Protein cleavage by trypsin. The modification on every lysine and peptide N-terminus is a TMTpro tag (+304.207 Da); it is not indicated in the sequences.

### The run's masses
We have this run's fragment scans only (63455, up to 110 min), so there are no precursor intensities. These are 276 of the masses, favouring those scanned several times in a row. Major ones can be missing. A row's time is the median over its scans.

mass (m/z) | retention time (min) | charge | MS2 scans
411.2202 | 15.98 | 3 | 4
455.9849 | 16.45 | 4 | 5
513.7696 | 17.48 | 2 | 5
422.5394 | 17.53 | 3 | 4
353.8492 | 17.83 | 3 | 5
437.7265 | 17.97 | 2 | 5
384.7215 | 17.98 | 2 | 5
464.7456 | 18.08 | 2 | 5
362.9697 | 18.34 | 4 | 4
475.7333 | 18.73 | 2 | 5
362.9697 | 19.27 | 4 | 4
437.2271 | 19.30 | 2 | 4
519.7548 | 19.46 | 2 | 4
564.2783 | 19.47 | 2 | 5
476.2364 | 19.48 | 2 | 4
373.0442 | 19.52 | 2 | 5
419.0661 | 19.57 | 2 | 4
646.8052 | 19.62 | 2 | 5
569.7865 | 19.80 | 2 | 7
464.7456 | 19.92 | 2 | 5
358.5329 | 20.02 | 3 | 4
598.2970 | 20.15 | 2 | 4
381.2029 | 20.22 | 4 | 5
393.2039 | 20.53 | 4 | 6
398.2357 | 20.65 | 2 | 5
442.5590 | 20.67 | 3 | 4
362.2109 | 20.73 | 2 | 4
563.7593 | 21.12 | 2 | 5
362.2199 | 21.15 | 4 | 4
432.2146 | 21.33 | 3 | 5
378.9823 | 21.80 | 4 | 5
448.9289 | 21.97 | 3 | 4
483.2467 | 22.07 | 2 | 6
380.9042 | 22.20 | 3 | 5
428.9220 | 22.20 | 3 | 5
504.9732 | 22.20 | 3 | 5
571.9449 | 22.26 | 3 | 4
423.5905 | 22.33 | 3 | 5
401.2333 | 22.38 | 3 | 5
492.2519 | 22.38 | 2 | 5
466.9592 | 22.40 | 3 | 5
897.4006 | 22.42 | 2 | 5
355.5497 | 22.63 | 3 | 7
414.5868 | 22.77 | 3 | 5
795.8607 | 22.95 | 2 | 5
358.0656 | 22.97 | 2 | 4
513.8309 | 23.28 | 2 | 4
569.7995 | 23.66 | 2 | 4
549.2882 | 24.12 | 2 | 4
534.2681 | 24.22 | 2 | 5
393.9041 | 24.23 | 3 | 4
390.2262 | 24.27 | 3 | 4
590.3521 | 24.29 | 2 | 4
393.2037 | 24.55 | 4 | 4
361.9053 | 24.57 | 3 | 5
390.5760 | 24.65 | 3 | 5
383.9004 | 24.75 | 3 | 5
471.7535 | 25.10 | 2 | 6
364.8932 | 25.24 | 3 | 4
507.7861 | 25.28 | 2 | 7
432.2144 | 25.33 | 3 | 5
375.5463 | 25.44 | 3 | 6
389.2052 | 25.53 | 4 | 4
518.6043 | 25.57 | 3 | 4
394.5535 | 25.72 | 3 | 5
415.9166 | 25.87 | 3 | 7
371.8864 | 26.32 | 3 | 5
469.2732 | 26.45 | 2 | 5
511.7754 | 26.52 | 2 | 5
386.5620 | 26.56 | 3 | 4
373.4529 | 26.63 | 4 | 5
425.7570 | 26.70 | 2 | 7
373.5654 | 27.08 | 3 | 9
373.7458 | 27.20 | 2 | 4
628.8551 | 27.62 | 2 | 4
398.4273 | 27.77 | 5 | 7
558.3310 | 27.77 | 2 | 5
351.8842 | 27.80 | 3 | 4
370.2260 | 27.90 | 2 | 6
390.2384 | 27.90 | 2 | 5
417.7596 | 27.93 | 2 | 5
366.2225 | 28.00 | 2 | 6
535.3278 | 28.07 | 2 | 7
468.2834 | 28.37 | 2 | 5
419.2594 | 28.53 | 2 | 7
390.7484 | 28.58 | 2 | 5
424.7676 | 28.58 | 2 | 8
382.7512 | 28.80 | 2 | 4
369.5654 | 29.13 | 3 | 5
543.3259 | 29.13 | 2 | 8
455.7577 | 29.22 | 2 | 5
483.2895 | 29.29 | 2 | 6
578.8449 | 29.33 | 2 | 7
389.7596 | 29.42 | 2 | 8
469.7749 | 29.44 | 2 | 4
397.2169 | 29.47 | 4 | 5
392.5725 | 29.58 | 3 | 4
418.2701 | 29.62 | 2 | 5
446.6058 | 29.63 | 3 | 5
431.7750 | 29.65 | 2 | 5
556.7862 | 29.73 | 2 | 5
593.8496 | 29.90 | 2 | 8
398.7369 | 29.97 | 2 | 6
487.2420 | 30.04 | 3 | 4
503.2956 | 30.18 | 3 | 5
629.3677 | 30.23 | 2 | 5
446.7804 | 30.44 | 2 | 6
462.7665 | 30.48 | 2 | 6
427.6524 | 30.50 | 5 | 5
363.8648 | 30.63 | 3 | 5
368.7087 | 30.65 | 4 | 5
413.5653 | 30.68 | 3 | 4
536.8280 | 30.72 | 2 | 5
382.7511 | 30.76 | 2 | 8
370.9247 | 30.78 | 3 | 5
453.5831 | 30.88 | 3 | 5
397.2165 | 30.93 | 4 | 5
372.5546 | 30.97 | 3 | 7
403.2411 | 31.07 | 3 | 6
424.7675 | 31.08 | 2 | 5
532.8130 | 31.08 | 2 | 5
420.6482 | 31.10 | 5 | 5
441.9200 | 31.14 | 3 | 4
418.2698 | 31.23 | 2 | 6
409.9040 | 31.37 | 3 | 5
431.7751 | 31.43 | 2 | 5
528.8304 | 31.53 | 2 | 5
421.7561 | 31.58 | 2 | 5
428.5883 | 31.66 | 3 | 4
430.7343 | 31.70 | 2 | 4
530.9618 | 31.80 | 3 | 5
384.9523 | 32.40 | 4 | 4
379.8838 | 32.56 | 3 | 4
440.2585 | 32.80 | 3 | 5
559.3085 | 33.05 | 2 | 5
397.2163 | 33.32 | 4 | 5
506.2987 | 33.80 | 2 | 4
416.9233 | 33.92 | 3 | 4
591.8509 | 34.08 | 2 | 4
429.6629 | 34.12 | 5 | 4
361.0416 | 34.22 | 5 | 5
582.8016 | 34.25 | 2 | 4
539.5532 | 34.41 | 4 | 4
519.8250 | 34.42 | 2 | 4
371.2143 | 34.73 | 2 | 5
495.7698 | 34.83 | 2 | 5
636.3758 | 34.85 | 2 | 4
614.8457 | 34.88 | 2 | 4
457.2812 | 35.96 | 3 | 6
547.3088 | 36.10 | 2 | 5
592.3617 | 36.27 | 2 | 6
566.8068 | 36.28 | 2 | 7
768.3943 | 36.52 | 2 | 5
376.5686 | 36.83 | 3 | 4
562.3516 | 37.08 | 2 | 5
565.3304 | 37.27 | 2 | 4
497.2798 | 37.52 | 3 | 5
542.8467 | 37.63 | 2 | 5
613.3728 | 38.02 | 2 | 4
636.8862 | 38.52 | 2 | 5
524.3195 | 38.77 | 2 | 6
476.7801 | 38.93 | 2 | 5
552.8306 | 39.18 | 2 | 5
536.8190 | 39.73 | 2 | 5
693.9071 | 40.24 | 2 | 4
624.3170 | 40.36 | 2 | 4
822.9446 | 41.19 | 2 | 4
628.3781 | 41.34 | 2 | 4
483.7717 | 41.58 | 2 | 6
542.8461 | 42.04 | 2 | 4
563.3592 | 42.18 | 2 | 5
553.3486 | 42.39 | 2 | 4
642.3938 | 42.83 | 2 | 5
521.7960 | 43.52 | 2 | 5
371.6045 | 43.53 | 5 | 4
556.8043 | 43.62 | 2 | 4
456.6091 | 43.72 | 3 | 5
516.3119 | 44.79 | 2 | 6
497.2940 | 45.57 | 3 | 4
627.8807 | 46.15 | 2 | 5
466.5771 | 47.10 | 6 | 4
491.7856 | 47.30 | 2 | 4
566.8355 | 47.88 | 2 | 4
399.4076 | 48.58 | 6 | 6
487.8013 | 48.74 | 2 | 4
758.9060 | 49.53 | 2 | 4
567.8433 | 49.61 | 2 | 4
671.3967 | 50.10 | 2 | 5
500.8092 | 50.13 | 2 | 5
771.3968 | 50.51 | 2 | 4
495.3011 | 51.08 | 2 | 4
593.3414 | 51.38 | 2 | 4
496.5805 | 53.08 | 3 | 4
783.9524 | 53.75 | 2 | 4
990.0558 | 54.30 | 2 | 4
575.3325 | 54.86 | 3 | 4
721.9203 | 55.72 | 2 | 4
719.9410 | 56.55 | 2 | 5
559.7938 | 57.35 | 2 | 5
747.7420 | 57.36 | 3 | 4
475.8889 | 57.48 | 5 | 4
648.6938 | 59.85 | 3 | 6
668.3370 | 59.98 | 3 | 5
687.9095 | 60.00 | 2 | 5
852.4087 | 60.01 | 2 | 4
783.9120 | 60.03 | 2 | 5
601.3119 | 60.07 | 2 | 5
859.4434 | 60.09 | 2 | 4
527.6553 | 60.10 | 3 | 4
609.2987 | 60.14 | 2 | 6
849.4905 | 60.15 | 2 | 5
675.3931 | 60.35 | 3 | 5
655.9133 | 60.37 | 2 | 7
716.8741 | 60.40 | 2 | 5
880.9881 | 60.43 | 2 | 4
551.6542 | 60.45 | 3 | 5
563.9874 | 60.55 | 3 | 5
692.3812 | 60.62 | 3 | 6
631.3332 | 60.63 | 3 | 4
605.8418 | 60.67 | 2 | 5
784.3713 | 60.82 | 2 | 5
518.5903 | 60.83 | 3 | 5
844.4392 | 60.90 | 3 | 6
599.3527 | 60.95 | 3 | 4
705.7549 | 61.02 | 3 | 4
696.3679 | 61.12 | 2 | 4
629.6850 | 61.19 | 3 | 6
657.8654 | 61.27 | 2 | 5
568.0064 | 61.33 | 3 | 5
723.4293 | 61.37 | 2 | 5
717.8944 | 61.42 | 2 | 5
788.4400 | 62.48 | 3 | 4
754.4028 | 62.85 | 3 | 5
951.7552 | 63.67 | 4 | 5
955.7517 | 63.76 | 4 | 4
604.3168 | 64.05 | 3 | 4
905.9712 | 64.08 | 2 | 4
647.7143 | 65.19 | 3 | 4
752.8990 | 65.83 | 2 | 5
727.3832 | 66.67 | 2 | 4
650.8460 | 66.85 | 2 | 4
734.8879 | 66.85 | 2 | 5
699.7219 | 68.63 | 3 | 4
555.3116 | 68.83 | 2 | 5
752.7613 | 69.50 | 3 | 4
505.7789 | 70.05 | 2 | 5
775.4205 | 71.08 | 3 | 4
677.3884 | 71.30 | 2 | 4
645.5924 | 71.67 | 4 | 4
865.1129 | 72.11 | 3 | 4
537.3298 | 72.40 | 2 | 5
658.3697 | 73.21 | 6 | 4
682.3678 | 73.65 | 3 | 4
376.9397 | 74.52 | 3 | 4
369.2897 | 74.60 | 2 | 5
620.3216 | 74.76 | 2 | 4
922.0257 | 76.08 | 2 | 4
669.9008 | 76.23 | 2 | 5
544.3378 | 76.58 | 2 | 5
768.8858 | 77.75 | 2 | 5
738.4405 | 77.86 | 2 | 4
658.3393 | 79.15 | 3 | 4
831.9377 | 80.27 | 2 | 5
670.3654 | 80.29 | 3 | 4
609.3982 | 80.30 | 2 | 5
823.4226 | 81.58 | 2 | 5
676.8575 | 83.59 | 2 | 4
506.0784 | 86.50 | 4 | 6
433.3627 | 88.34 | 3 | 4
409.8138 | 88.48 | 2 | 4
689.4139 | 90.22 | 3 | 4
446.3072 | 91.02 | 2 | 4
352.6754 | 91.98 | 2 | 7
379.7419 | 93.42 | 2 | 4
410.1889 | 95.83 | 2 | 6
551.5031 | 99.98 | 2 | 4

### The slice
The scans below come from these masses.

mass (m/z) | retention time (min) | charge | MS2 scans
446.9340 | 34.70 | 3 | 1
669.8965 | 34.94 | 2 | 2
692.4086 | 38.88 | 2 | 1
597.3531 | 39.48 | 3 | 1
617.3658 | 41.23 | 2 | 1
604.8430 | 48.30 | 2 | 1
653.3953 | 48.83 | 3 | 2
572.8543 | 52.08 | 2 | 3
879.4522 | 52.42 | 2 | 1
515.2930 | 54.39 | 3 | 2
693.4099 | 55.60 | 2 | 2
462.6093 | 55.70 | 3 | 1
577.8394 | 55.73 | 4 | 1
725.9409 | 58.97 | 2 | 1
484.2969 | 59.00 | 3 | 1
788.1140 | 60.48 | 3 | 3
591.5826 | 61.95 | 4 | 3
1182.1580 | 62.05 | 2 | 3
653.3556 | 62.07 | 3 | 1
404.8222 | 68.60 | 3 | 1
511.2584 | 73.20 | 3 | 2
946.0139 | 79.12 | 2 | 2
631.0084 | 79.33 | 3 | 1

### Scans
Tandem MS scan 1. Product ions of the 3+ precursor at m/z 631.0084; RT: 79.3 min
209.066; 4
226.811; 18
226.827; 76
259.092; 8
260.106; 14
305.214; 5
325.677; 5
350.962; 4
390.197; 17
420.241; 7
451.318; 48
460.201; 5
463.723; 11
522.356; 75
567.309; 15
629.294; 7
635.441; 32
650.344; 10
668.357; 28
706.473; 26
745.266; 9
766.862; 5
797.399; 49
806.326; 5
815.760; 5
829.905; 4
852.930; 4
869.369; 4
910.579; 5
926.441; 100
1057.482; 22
Ion assignments:
y1 451.318
y2 522.356
y3 635.441
y4 706.473
b1 420.241
b2 567.309
b3 668.357
b4 797.399
b5 926.441
b6 1057.482
b3-H2O 650.344
int EE 259.092
int MQ 260.106
cleaved tag 305.214
Candidate: DFTEEMQALAK
Chance of being right: 0.99

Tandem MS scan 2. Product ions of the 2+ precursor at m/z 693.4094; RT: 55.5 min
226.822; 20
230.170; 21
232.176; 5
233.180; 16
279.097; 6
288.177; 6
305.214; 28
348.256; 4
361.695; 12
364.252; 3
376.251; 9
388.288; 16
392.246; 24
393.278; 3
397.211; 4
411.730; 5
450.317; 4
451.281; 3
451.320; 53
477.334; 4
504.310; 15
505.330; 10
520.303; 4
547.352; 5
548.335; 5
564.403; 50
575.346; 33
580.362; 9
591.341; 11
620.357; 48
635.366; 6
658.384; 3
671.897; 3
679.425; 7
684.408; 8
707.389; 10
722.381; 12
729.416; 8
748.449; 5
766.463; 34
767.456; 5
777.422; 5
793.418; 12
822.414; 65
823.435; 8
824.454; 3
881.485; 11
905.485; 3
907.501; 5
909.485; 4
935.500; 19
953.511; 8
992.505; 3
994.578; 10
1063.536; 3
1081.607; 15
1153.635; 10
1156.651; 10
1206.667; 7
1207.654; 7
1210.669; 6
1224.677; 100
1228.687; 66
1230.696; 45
Ion assignments:
y1 451.320
y2 564.403
y3 679.425
y4 766.463
y5 881.485
y6 994.578
b1 392.246
b2 505.330
b3 620.357
b4 707.389
b5 822.414
b6 935.500
y4-H2O 748.449
a1 364.252
a2 477.334
a6 907.501
prec-H2O^2+ 684.408
cleaved tag 305.214
Candidate: SLDSDLK
Chance of being right: 0.99

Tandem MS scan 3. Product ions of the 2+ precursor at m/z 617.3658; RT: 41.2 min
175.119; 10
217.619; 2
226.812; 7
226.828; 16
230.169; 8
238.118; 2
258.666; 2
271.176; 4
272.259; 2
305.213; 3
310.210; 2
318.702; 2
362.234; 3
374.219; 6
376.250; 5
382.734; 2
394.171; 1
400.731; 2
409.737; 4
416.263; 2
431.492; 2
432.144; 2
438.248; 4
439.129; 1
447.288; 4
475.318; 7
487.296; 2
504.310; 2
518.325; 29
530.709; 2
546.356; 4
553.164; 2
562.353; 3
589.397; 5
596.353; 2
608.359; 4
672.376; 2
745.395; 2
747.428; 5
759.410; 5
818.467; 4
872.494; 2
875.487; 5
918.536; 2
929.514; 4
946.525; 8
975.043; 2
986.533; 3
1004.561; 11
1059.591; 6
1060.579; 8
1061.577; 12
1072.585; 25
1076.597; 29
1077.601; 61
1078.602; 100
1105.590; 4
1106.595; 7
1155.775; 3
Ion assignments:
y1 175.119
y4 416.263
y5 487.296
y7 672.376
y8 759.410
y9 872.494
b1 362.234
b2 475.318
b3 562.353
b5 747.428
b6 818.467
b7 875.487
b8 946.525
y2-NH3 271.176
a8 918.536
prec-H2O^2+ 608.359
cleaved tag 305.213
Candidate: GISGQAGAIR
Chance of being right: 0.99

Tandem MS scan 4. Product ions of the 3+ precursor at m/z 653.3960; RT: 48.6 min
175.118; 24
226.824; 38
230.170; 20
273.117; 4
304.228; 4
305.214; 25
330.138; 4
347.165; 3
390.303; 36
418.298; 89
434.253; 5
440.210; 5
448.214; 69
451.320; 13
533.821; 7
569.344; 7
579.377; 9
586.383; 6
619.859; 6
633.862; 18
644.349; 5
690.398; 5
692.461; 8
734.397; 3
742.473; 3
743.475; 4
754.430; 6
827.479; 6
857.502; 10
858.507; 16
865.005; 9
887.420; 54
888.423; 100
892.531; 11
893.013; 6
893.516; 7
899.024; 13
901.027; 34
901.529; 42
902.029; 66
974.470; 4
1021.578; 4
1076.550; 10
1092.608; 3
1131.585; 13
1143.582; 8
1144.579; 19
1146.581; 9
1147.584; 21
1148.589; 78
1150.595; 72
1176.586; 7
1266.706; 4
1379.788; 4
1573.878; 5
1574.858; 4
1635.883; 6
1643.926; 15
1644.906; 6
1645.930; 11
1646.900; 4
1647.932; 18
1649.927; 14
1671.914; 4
Ion assignments:
y1 451.320
y2 579.377
y3 692.461
y5 892.531
y6 1021.578
y7 1092.608
b1 434.253
b4^2+ 533.821
b5^2+ 569.344
b6 1266.706
b6^2+ 633.862
b7 1379.788
b7^2+ 690.398
b8^2+ 754.430
cleaved tag 305.214
Candidate: EKAEAELQK
Chance of being right: 0.90
Further peaks fit a co-eluting peptide: IPAGVDTGDR/2 at m/z 652.86, with y1 175.118, y3 347.165, y4 448.214, b3 586.383, b5 742.473, b6 857.502, y9 887.420

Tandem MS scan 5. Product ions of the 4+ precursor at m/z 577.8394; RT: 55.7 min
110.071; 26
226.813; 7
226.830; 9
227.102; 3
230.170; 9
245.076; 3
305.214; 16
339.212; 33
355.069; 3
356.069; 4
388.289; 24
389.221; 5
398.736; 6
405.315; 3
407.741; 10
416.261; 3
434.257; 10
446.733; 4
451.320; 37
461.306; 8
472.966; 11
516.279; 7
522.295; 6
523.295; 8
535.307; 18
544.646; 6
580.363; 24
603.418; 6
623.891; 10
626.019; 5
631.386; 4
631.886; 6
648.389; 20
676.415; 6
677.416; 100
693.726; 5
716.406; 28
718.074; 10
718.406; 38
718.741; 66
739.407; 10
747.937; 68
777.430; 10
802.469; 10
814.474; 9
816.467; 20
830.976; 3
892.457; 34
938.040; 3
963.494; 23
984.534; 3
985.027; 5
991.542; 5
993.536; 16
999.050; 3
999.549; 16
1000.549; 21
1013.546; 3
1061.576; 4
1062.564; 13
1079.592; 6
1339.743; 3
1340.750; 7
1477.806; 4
Ion assignments:
y1 451.320
y2 580.363
y3 677.416
y3^2+ 339.212
y4 814.474
y4^2+ 407.741
y5^2+ 623.891
y5^3+ 416.261
y7^3+ 472.966
y9^2+ 830.976
y11^2+ 938.040
b1 434.257
b2 535.307
b3 648.389
b4 777.430
b5 892.457
b6 963.494
b7 1062.564
b8^2+ 747.937
b9^2+ 816.467
b9^3+ 544.646
y4-H2O^2+ 398.736
int PE 227.102
int ED 245.076
int AVK 603.418
immonium H 110.071
cleaved tag 305.214
Candidate: ETLEDAVKHPEK
Chance of being right: 0.99

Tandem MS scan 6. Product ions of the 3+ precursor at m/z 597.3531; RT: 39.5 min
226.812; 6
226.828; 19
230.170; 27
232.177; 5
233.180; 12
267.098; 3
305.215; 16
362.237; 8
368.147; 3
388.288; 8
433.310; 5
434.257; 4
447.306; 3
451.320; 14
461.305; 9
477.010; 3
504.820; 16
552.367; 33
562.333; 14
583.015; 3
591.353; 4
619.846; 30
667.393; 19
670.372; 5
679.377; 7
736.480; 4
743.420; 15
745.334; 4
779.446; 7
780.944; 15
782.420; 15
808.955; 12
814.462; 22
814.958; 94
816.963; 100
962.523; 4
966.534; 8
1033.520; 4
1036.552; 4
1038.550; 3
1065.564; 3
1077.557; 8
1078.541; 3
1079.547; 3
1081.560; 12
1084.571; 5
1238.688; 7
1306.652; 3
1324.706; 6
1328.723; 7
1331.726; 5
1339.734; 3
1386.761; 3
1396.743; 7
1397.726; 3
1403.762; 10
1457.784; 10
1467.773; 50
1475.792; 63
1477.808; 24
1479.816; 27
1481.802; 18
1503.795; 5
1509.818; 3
Ion assignments:
y1 451.320
y2 552.367
y3 667.393
y4 782.420
b1 362.237
b2 461.305
b3^2+ 447.306
b4^2+ 504.820
b5^2+ 562.333
b6 1238.688
b6^2+ 619.846
b7 1339.734
b7^2+ 670.372
a2 433.310
prec-H2O^3+ 591.353
cleaved tag 305.215
Candidate: GVKDDDTK
Chance of being right: 0.99

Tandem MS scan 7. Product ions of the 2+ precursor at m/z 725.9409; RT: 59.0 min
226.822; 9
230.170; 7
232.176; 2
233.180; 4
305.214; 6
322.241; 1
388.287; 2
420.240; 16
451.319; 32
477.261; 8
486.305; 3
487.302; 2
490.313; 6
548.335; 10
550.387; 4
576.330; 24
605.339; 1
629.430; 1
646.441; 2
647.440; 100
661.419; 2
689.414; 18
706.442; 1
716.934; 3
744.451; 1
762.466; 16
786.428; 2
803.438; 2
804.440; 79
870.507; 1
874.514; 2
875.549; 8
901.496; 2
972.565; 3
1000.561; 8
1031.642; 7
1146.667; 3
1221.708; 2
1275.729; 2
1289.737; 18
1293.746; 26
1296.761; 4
Ion assignments:
y1 451.319
y2 550.387
y3 647.440
y4 762.466
y5 875.549
y7 1031.642
b1 420.240
b2 477.261
b3 576.330
b4 689.414
b5 804.440
b6 901.496
b7 1000.561
y3-H2O 629.430
y4-H2O 744.451
b5-H2O 786.428
a3 548.335
a4 661.419
a7 972.565
prec-H2O^2+ 716.934
cleaved tag 305.214
Candidate: DGVIDPVK
Chance of being right: 0.99

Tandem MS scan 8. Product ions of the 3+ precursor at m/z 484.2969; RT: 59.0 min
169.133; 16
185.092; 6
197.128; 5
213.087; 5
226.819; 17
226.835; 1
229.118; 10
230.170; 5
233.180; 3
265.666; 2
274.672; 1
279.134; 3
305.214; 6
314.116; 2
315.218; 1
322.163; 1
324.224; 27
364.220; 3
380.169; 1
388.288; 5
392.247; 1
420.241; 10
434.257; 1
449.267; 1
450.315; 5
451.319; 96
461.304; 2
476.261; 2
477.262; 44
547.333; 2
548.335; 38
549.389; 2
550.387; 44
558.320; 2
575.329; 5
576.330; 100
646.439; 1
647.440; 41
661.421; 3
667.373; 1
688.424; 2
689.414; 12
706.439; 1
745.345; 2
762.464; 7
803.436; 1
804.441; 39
Same neutral mass as scan 7, at another charge and at about the same time. The peaks in common include that scan's b2, b3, b4, b5, y1, y2, y3 and y4.
Ion assignments:
y1 451.319
y2 550.387
y3 647.440
y3^2+ 324.224
y4 762.464
b1 420.241
b2 477.262
b3 576.330
b4 689.414
b5 804.441
b3-H2O 558.320
a1 392.247
a2 449.267
a3 548.335
a4 661.421
int PV-CO 169.133
int DP-CO 185.092
int PV 197.128
int DP 213.087
int ID 229.118
cleaved tag 305.214
Candidate: DGVIDPVK
Chance of being right: 0.99

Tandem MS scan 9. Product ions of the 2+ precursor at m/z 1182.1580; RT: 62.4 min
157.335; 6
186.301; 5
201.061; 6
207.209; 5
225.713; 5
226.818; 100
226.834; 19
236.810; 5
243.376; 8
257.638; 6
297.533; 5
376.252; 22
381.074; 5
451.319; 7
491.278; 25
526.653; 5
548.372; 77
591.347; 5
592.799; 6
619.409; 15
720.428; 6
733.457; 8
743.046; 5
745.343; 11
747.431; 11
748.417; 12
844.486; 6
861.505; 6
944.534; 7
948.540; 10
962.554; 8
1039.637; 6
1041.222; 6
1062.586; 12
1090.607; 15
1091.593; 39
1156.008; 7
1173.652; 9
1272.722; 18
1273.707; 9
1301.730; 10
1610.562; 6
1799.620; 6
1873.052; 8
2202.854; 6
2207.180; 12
Ion assignments:
y1 451.319
y2 548.372
y3 619.409
y4 733.457
y5 861.505
y6 948.540
y7 1062.586
y9 1272.722
y15 1873.052
b1 376.252
b2 491.278
b5 748.417
b7 962.554
b8 1091.593
b10 1301.730
y5-NH3 844.486
b7-H2O 944.534
prec-NH3^2+ 1173.652
Candidate: AN(+0.98)TGVTLEPINSQNAPK
Chance of being right: 0.98

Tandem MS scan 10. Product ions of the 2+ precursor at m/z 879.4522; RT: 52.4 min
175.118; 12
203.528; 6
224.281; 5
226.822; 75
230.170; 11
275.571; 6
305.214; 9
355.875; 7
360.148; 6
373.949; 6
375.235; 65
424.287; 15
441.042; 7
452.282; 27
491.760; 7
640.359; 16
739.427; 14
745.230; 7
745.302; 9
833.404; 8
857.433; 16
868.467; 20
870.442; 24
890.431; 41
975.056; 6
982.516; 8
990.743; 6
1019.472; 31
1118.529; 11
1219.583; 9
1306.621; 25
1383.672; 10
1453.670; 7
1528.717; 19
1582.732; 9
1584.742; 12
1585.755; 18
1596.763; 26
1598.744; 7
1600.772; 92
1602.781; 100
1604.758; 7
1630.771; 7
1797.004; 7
Ion assignments:
y1 175.118
y3 375.235
y9 833.404
y10 890.431
y11 1019.472
y12 1118.529
y13 1219.583
y14 1306.621
b1 452.282
b3 640.359
b4 739.427
b5 868.467
b7 982.516
b12 1383.672
a1 424.287
prec-H2O^2+ 870.442
cleaved tag 305.214
Candidate: FSTVQ(+0.98)GGAGSADTVR
Chance of being right: 0.99

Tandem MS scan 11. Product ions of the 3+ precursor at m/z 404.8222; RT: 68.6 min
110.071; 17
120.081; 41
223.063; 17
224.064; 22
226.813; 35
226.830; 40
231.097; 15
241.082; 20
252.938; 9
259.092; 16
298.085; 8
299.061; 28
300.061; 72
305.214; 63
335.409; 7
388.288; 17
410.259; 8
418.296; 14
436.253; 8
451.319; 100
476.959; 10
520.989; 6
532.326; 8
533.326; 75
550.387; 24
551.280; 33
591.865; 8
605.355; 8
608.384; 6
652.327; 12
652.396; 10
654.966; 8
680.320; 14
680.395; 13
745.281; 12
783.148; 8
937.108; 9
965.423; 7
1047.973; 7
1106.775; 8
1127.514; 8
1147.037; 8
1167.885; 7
Ion assignments: no ion series assigned
Candidate: unassigned

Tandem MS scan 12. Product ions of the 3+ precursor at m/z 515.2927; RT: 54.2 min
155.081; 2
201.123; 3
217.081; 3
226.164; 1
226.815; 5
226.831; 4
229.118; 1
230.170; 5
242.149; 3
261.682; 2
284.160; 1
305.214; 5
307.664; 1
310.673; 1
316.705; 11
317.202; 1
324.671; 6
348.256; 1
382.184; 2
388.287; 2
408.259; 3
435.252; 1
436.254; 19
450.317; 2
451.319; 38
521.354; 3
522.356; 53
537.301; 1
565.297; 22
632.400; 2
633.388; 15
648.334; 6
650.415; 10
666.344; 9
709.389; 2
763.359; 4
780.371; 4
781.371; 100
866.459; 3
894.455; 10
Ion assignments:
y1 451.319
y1^2+ 226.164
y2 522.356
y2^2+ 261.682
y3 650.415
b1 436.254
b2 565.297
b3 666.344
b4 781.371
b5 894.455
y3-H2O 632.400
y3-NH3 633.388
y3-NH3^2+ 317.202
b3-H2O 648.334
b4-H2O 763.359
a1 408.259
a2 537.301
a5 866.459
int DL-CO 201.123
int TD 217.081
int DL 229.118
int LQ 242.149
cleaved tag 305.214
Candidate: METDLQAK
Chance of being right: 0.99

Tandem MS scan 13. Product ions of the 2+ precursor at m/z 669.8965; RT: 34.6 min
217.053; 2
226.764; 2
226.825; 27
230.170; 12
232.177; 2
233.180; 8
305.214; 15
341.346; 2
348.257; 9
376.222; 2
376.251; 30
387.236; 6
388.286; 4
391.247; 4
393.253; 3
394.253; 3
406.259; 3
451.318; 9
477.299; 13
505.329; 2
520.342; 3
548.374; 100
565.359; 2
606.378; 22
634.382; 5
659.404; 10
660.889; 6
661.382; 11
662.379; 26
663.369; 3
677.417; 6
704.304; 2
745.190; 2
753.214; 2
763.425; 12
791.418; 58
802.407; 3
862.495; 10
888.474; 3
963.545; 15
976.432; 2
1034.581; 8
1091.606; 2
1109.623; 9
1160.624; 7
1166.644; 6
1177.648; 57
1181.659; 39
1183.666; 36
Ion assignments:
y1 451.318
y2 548.374
y3 677.417
y5 862.495
y6 963.545
b1 376.251
b2 477.299
b4 662.379
b5 791.418
b6 888.474
y3-H2O 659.404
a1 348.257
a3 520.342
a4 634.382
a5 763.425
prec-H2O^2+ 660.889
prec-NH3^2+ 661.382
cleaved tag 305.214
Candidate: ATANEPK
Chance of being right: 0.95

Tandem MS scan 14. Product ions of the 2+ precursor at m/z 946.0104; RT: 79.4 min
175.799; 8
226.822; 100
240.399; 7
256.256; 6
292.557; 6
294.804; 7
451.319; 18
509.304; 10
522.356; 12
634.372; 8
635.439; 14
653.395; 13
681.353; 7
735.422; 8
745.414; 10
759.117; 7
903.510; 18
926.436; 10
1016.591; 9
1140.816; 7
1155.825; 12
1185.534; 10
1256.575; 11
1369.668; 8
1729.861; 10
Same neutral mass as scan 1, at another charge and at about the same time. Recurring here: scan 1's b5, y1, y2 and y3.
Ion assignments:
y1 451.319
y2 522.356
y3 635.439
b5 926.436
b7 1185.534
b8 1256.575
b9 1369.668
Candidate: DFTEEMQALAK
Chance of being right: 0.99

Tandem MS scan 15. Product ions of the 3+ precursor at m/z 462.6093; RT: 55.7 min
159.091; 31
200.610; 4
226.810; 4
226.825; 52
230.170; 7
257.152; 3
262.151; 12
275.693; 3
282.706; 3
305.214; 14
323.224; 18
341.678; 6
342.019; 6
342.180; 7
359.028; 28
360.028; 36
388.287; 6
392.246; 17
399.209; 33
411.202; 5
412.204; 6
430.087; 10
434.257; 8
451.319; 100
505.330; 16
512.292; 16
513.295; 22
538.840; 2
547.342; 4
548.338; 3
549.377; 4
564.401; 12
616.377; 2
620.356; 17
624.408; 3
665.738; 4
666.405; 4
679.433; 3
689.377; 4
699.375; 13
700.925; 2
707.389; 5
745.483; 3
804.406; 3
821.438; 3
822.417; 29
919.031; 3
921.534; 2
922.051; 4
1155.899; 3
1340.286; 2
The same neutral mass as scan 2, in a different charge state and at about the same time. Shared peaks include that scan's b1, b2, b3, b4, b5, y1, y2 and y3.
Ion assignments:
y1 451.319
y2 564.401
y2^2+ 282.706
y3 679.433
b1 392.246
b2 505.330
b3 620.356
b4 707.389
b5 822.417
b4-H2O 689.377
b5-H2O 804.406
cleaved tag 305.214
Candidate: SLDSDLK
Chance of being right: 0.98

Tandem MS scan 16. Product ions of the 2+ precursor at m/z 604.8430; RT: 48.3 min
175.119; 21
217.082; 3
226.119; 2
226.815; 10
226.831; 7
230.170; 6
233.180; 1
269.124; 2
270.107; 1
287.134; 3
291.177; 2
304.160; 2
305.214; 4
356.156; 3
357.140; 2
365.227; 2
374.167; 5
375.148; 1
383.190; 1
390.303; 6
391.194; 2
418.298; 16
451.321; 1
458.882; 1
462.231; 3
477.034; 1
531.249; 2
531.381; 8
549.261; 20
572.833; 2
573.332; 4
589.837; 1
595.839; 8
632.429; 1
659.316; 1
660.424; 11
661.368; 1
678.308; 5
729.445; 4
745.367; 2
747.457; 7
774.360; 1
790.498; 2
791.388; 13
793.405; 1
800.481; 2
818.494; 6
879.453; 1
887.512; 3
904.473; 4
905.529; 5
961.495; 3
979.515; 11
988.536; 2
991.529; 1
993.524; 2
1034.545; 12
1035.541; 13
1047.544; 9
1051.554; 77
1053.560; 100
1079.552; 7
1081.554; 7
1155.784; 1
Ion assignments:
y1 175.119
y2 304.160
y3 391.194
y4 462.231
y5 549.261
y6 678.308
y7 791.388
b1 418.298
b2 531.381
b3 660.424
b4 747.457
b5 818.494
b6 905.529
y2-NH3 287.134
y3-NH3 374.167
y5-H2O 531.249
y7-NH3 774.360
b4-H2O 729.445
b5-H2O 800.481
b6-H2O 887.512
a1 390.303
a3 632.429
a5 790.498
prec-H2O^2+ 595.839
int ESAS 375.148
cleaved tag 305.214
Candidate: LIESASER
Chance of being right: 0.99

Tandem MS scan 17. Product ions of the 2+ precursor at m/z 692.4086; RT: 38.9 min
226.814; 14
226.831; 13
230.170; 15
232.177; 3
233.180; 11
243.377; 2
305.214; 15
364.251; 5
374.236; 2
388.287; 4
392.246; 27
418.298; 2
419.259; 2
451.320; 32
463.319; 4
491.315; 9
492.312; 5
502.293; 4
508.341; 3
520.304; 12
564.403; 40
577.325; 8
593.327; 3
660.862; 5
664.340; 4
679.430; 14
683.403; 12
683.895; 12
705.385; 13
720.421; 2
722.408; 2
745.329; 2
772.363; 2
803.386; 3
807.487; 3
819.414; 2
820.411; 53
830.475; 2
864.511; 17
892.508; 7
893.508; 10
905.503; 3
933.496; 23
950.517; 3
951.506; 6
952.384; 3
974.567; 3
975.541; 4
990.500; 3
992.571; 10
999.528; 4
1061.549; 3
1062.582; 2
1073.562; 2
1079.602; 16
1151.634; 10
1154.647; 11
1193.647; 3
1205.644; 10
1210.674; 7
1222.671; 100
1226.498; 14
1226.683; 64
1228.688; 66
Ion assignments:
y1 451.320
y2 564.403
y3 679.430
y4 807.487
y5 864.511
y6 992.571
b1 392.246
b2 520.304
b3 577.325
b4 705.385
b5 820.411
b6 933.496
y6-H2O 974.567
y6-NH3 975.541
b2-H2O 502.293
b5-NH3 803.386
a1 364.251
a2 492.312
a6 905.503
prec-H2O^2+ 683.403
prec-NH3^2+ 683.895
cleaved tag 305.214
Candidate: SQGQDLK
Chance of being right: 0.99

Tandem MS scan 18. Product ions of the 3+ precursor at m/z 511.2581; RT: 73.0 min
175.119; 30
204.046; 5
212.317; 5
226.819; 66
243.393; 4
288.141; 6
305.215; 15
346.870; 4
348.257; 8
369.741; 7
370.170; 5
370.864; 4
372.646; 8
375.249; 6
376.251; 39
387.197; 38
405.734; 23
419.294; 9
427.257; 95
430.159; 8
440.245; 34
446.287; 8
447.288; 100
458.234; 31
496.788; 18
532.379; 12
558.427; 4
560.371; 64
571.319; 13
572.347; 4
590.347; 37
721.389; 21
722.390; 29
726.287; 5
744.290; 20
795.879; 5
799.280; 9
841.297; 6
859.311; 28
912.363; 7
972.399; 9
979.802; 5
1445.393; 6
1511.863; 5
Ion assignments: no ion series assigned
Candidate: unknown

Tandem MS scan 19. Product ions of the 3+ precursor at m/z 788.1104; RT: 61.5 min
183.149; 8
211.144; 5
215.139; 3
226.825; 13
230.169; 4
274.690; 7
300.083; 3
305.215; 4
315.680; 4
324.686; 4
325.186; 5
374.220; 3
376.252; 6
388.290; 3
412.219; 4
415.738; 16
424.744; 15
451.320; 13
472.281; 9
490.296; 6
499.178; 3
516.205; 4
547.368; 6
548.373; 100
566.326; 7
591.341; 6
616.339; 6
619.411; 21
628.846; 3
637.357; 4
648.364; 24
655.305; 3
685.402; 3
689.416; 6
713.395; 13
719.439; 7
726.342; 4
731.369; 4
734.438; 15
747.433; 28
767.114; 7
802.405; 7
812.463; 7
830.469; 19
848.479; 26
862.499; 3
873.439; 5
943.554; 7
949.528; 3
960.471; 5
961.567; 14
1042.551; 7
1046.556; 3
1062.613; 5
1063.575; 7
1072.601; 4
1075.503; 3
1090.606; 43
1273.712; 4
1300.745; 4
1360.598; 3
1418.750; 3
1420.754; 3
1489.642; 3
Compared with scan 9, the neutral mass is about 0.99 Da lighter. Shared peaks include that scan's b1, y1, y2 and y3. Moved by the same mass: scan 9's b2 to 490.296, b5 to 747.433, b7 to 961.567, b8 to 1090.606, b10 to 1300.745.
Ion assignments:
y1 451.320
y2 548.373
y2^2+ 274.690
y3 619.411
b1 376.252
b2 490.296
b3 591.341
b4 648.364
b5 747.433
b6 848.479
b7 961.567
b8 1090.606
b10 1300.745
b2-H2O 472.281
b6-H2O 830.469
b7-H2O 943.554
b8-H2O 1072.601
a5 719.439
a8 1062.613
int PI-CO 183.149
int PI 211.144
int TL 215.139
int PIN 325.186
int PINS 412.219
cleaved tag 305.215
Candidate: ANTGVTLEPINSQNAPK
Chance of being right: 0.99

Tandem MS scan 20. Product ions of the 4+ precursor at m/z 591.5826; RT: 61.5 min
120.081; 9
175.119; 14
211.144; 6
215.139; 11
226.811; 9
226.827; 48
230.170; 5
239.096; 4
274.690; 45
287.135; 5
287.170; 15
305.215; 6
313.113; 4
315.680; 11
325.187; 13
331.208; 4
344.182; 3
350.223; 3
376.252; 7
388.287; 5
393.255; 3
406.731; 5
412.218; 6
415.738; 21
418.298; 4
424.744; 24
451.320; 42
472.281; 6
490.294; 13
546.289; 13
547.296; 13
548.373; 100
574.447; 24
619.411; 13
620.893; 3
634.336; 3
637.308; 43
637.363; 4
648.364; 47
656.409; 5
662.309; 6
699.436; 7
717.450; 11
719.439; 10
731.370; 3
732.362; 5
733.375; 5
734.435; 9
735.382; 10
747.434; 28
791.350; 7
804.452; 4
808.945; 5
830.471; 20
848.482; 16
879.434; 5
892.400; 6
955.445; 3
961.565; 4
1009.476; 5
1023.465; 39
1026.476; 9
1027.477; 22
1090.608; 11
Same neutral mass as scan 9, at another charge. A modification may sit on another residue here, which would move the fragments between the two sites. Recurring here: scan 9's b1, y1, y2 and y3.
Ion assignments:
y1 451.320
y2 548.373
y2^2+ 274.690
y3 619.411
y4 734.435
y9^2+ 637.363
y12^2+ 808.945
b1 376.252
b2 490.294
b4 648.364
b5 747.434
b6 848.482
b7 961.565
b8 1090.608
b2-H2O 472.281
b6-H2O 830.471
a5 719.439
int PI 211.144
int TL 215.139
int PIN 325.187
int TLE 344.182
int PINS 412.218
cleaved tag 305.215
Candidate: ANTGVTLEPINSQN(+0.98)APK
Chance of being right: 0.90

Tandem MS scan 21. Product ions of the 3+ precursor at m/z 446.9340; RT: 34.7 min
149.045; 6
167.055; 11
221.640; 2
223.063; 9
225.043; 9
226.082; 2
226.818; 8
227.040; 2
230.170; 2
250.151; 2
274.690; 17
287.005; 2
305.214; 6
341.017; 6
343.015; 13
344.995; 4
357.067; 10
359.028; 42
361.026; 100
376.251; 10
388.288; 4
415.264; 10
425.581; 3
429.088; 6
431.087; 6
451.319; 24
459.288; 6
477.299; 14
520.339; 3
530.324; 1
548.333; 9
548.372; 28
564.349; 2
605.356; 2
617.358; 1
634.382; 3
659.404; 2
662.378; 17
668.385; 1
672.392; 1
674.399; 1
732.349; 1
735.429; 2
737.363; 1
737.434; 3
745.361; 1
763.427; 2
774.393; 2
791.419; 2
Same neutral mass as scan 13, in a different charge state and at about the same time. Recurring here: scan 13's b1, b2, b4, b5, y1 and y2.
Ion assignments:
y1 451.319
y2 548.372
y2^2+ 274.690
b1 376.251
b2 477.299
b3 548.333
b4 662.378
b5 791.419
y3-H2O 659.404
b2-H2O 459.288
b3-H2O 530.324
b5-NH3 774.393
a3 520.339
a4 634.382
a5 763.427
cleaved tag 305.214
Candidate: ATANEPK
Chance of being right: 0.99

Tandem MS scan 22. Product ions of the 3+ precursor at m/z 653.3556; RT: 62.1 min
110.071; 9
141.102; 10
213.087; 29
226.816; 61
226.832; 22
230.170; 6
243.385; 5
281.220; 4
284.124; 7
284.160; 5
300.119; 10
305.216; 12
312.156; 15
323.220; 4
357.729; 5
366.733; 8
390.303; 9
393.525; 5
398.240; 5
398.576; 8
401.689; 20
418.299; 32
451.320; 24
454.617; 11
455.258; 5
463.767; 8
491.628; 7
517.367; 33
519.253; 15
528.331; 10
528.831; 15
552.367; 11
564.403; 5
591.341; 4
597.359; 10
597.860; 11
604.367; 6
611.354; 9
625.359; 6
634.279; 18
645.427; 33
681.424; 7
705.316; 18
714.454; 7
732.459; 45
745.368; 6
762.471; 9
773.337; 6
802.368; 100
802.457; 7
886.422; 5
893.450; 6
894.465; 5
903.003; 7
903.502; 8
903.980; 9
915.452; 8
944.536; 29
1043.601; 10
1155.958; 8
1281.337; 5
Ion assignments:
y5 519.253
y6 634.279
y7 705.316
y8 802.368
y8^2+ 401.689
y9 915.452
b1 418.299
b2 517.367
b3 645.427
b4 732.459
b6 944.536
b7 1043.601
b4-H2O 714.454
a1 390.303
int PD 213.087
int PAD 284.124
int SPD 300.119
int PDV 312.156
cleaved tag 305.216
Candidate: IVQSPDVIPADSEAGR
Chance of being right: 0.99

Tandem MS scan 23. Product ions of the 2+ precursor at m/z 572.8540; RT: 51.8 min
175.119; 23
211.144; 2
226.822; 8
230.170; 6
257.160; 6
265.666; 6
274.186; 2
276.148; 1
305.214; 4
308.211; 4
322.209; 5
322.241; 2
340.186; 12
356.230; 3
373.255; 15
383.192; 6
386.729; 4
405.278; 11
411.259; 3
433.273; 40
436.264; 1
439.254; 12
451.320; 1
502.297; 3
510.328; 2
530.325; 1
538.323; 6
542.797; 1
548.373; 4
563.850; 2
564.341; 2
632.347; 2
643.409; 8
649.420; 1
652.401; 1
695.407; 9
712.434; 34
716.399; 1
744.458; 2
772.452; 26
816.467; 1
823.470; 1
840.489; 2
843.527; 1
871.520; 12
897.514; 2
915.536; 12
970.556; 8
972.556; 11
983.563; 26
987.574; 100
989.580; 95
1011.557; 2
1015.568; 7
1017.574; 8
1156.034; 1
Ion assignments:
y1 175.119
y2 274.186
y3 373.255
y4 502.297
y6 712.434
b1 433.273
b2 530.325
b3 643.409
b4 772.452
b5 871.520
y2-NH3 257.160
y3-NH3 356.230
y6-NH3 695.407
a1 405.278
a4 744.458
a5 843.527
prec-H2O^2+ 563.850
prec-NH3^2+ 564.341
int PLE 340.186
int PLEV 439.254
int PLEVV 538.323
cleaved tag 305.214
Candidate: QPLEVVR
Chance of being right: 0.99

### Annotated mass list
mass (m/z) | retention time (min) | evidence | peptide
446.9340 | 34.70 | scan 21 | ATANEPK
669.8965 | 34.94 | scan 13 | ATANEPK
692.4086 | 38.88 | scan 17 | SQGQDLK
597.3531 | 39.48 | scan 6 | GVKDDDTK
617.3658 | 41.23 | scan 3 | GISGQAGAIR
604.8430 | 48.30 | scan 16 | LIESASER
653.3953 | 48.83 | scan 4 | EKAEAELQK
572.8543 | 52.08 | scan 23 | QPLEVVR
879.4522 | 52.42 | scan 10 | FSTVQ(+0.98)GGAGSADTVR
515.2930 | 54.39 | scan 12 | METDLQAK
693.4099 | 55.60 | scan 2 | SLDSDLK
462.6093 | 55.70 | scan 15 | SLDSDLK
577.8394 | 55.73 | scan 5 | ETLEDAVKHPEK
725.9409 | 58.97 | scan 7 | DGVIDPVK
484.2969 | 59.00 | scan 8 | DGVIDPVK
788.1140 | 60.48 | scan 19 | ANTGVTLEPINSQNAPK
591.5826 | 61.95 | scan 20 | ANTGVTLEPINSQN(+0.98)APK
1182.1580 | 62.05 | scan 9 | AN(+0.98)TGVTLEPINSQNAPK
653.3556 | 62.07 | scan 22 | IVQSPDVIPADSEAGR
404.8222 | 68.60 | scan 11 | unknown
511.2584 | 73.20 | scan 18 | unknown
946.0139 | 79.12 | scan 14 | DFTEEMQALAK
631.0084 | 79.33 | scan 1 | DFTEEMQALAK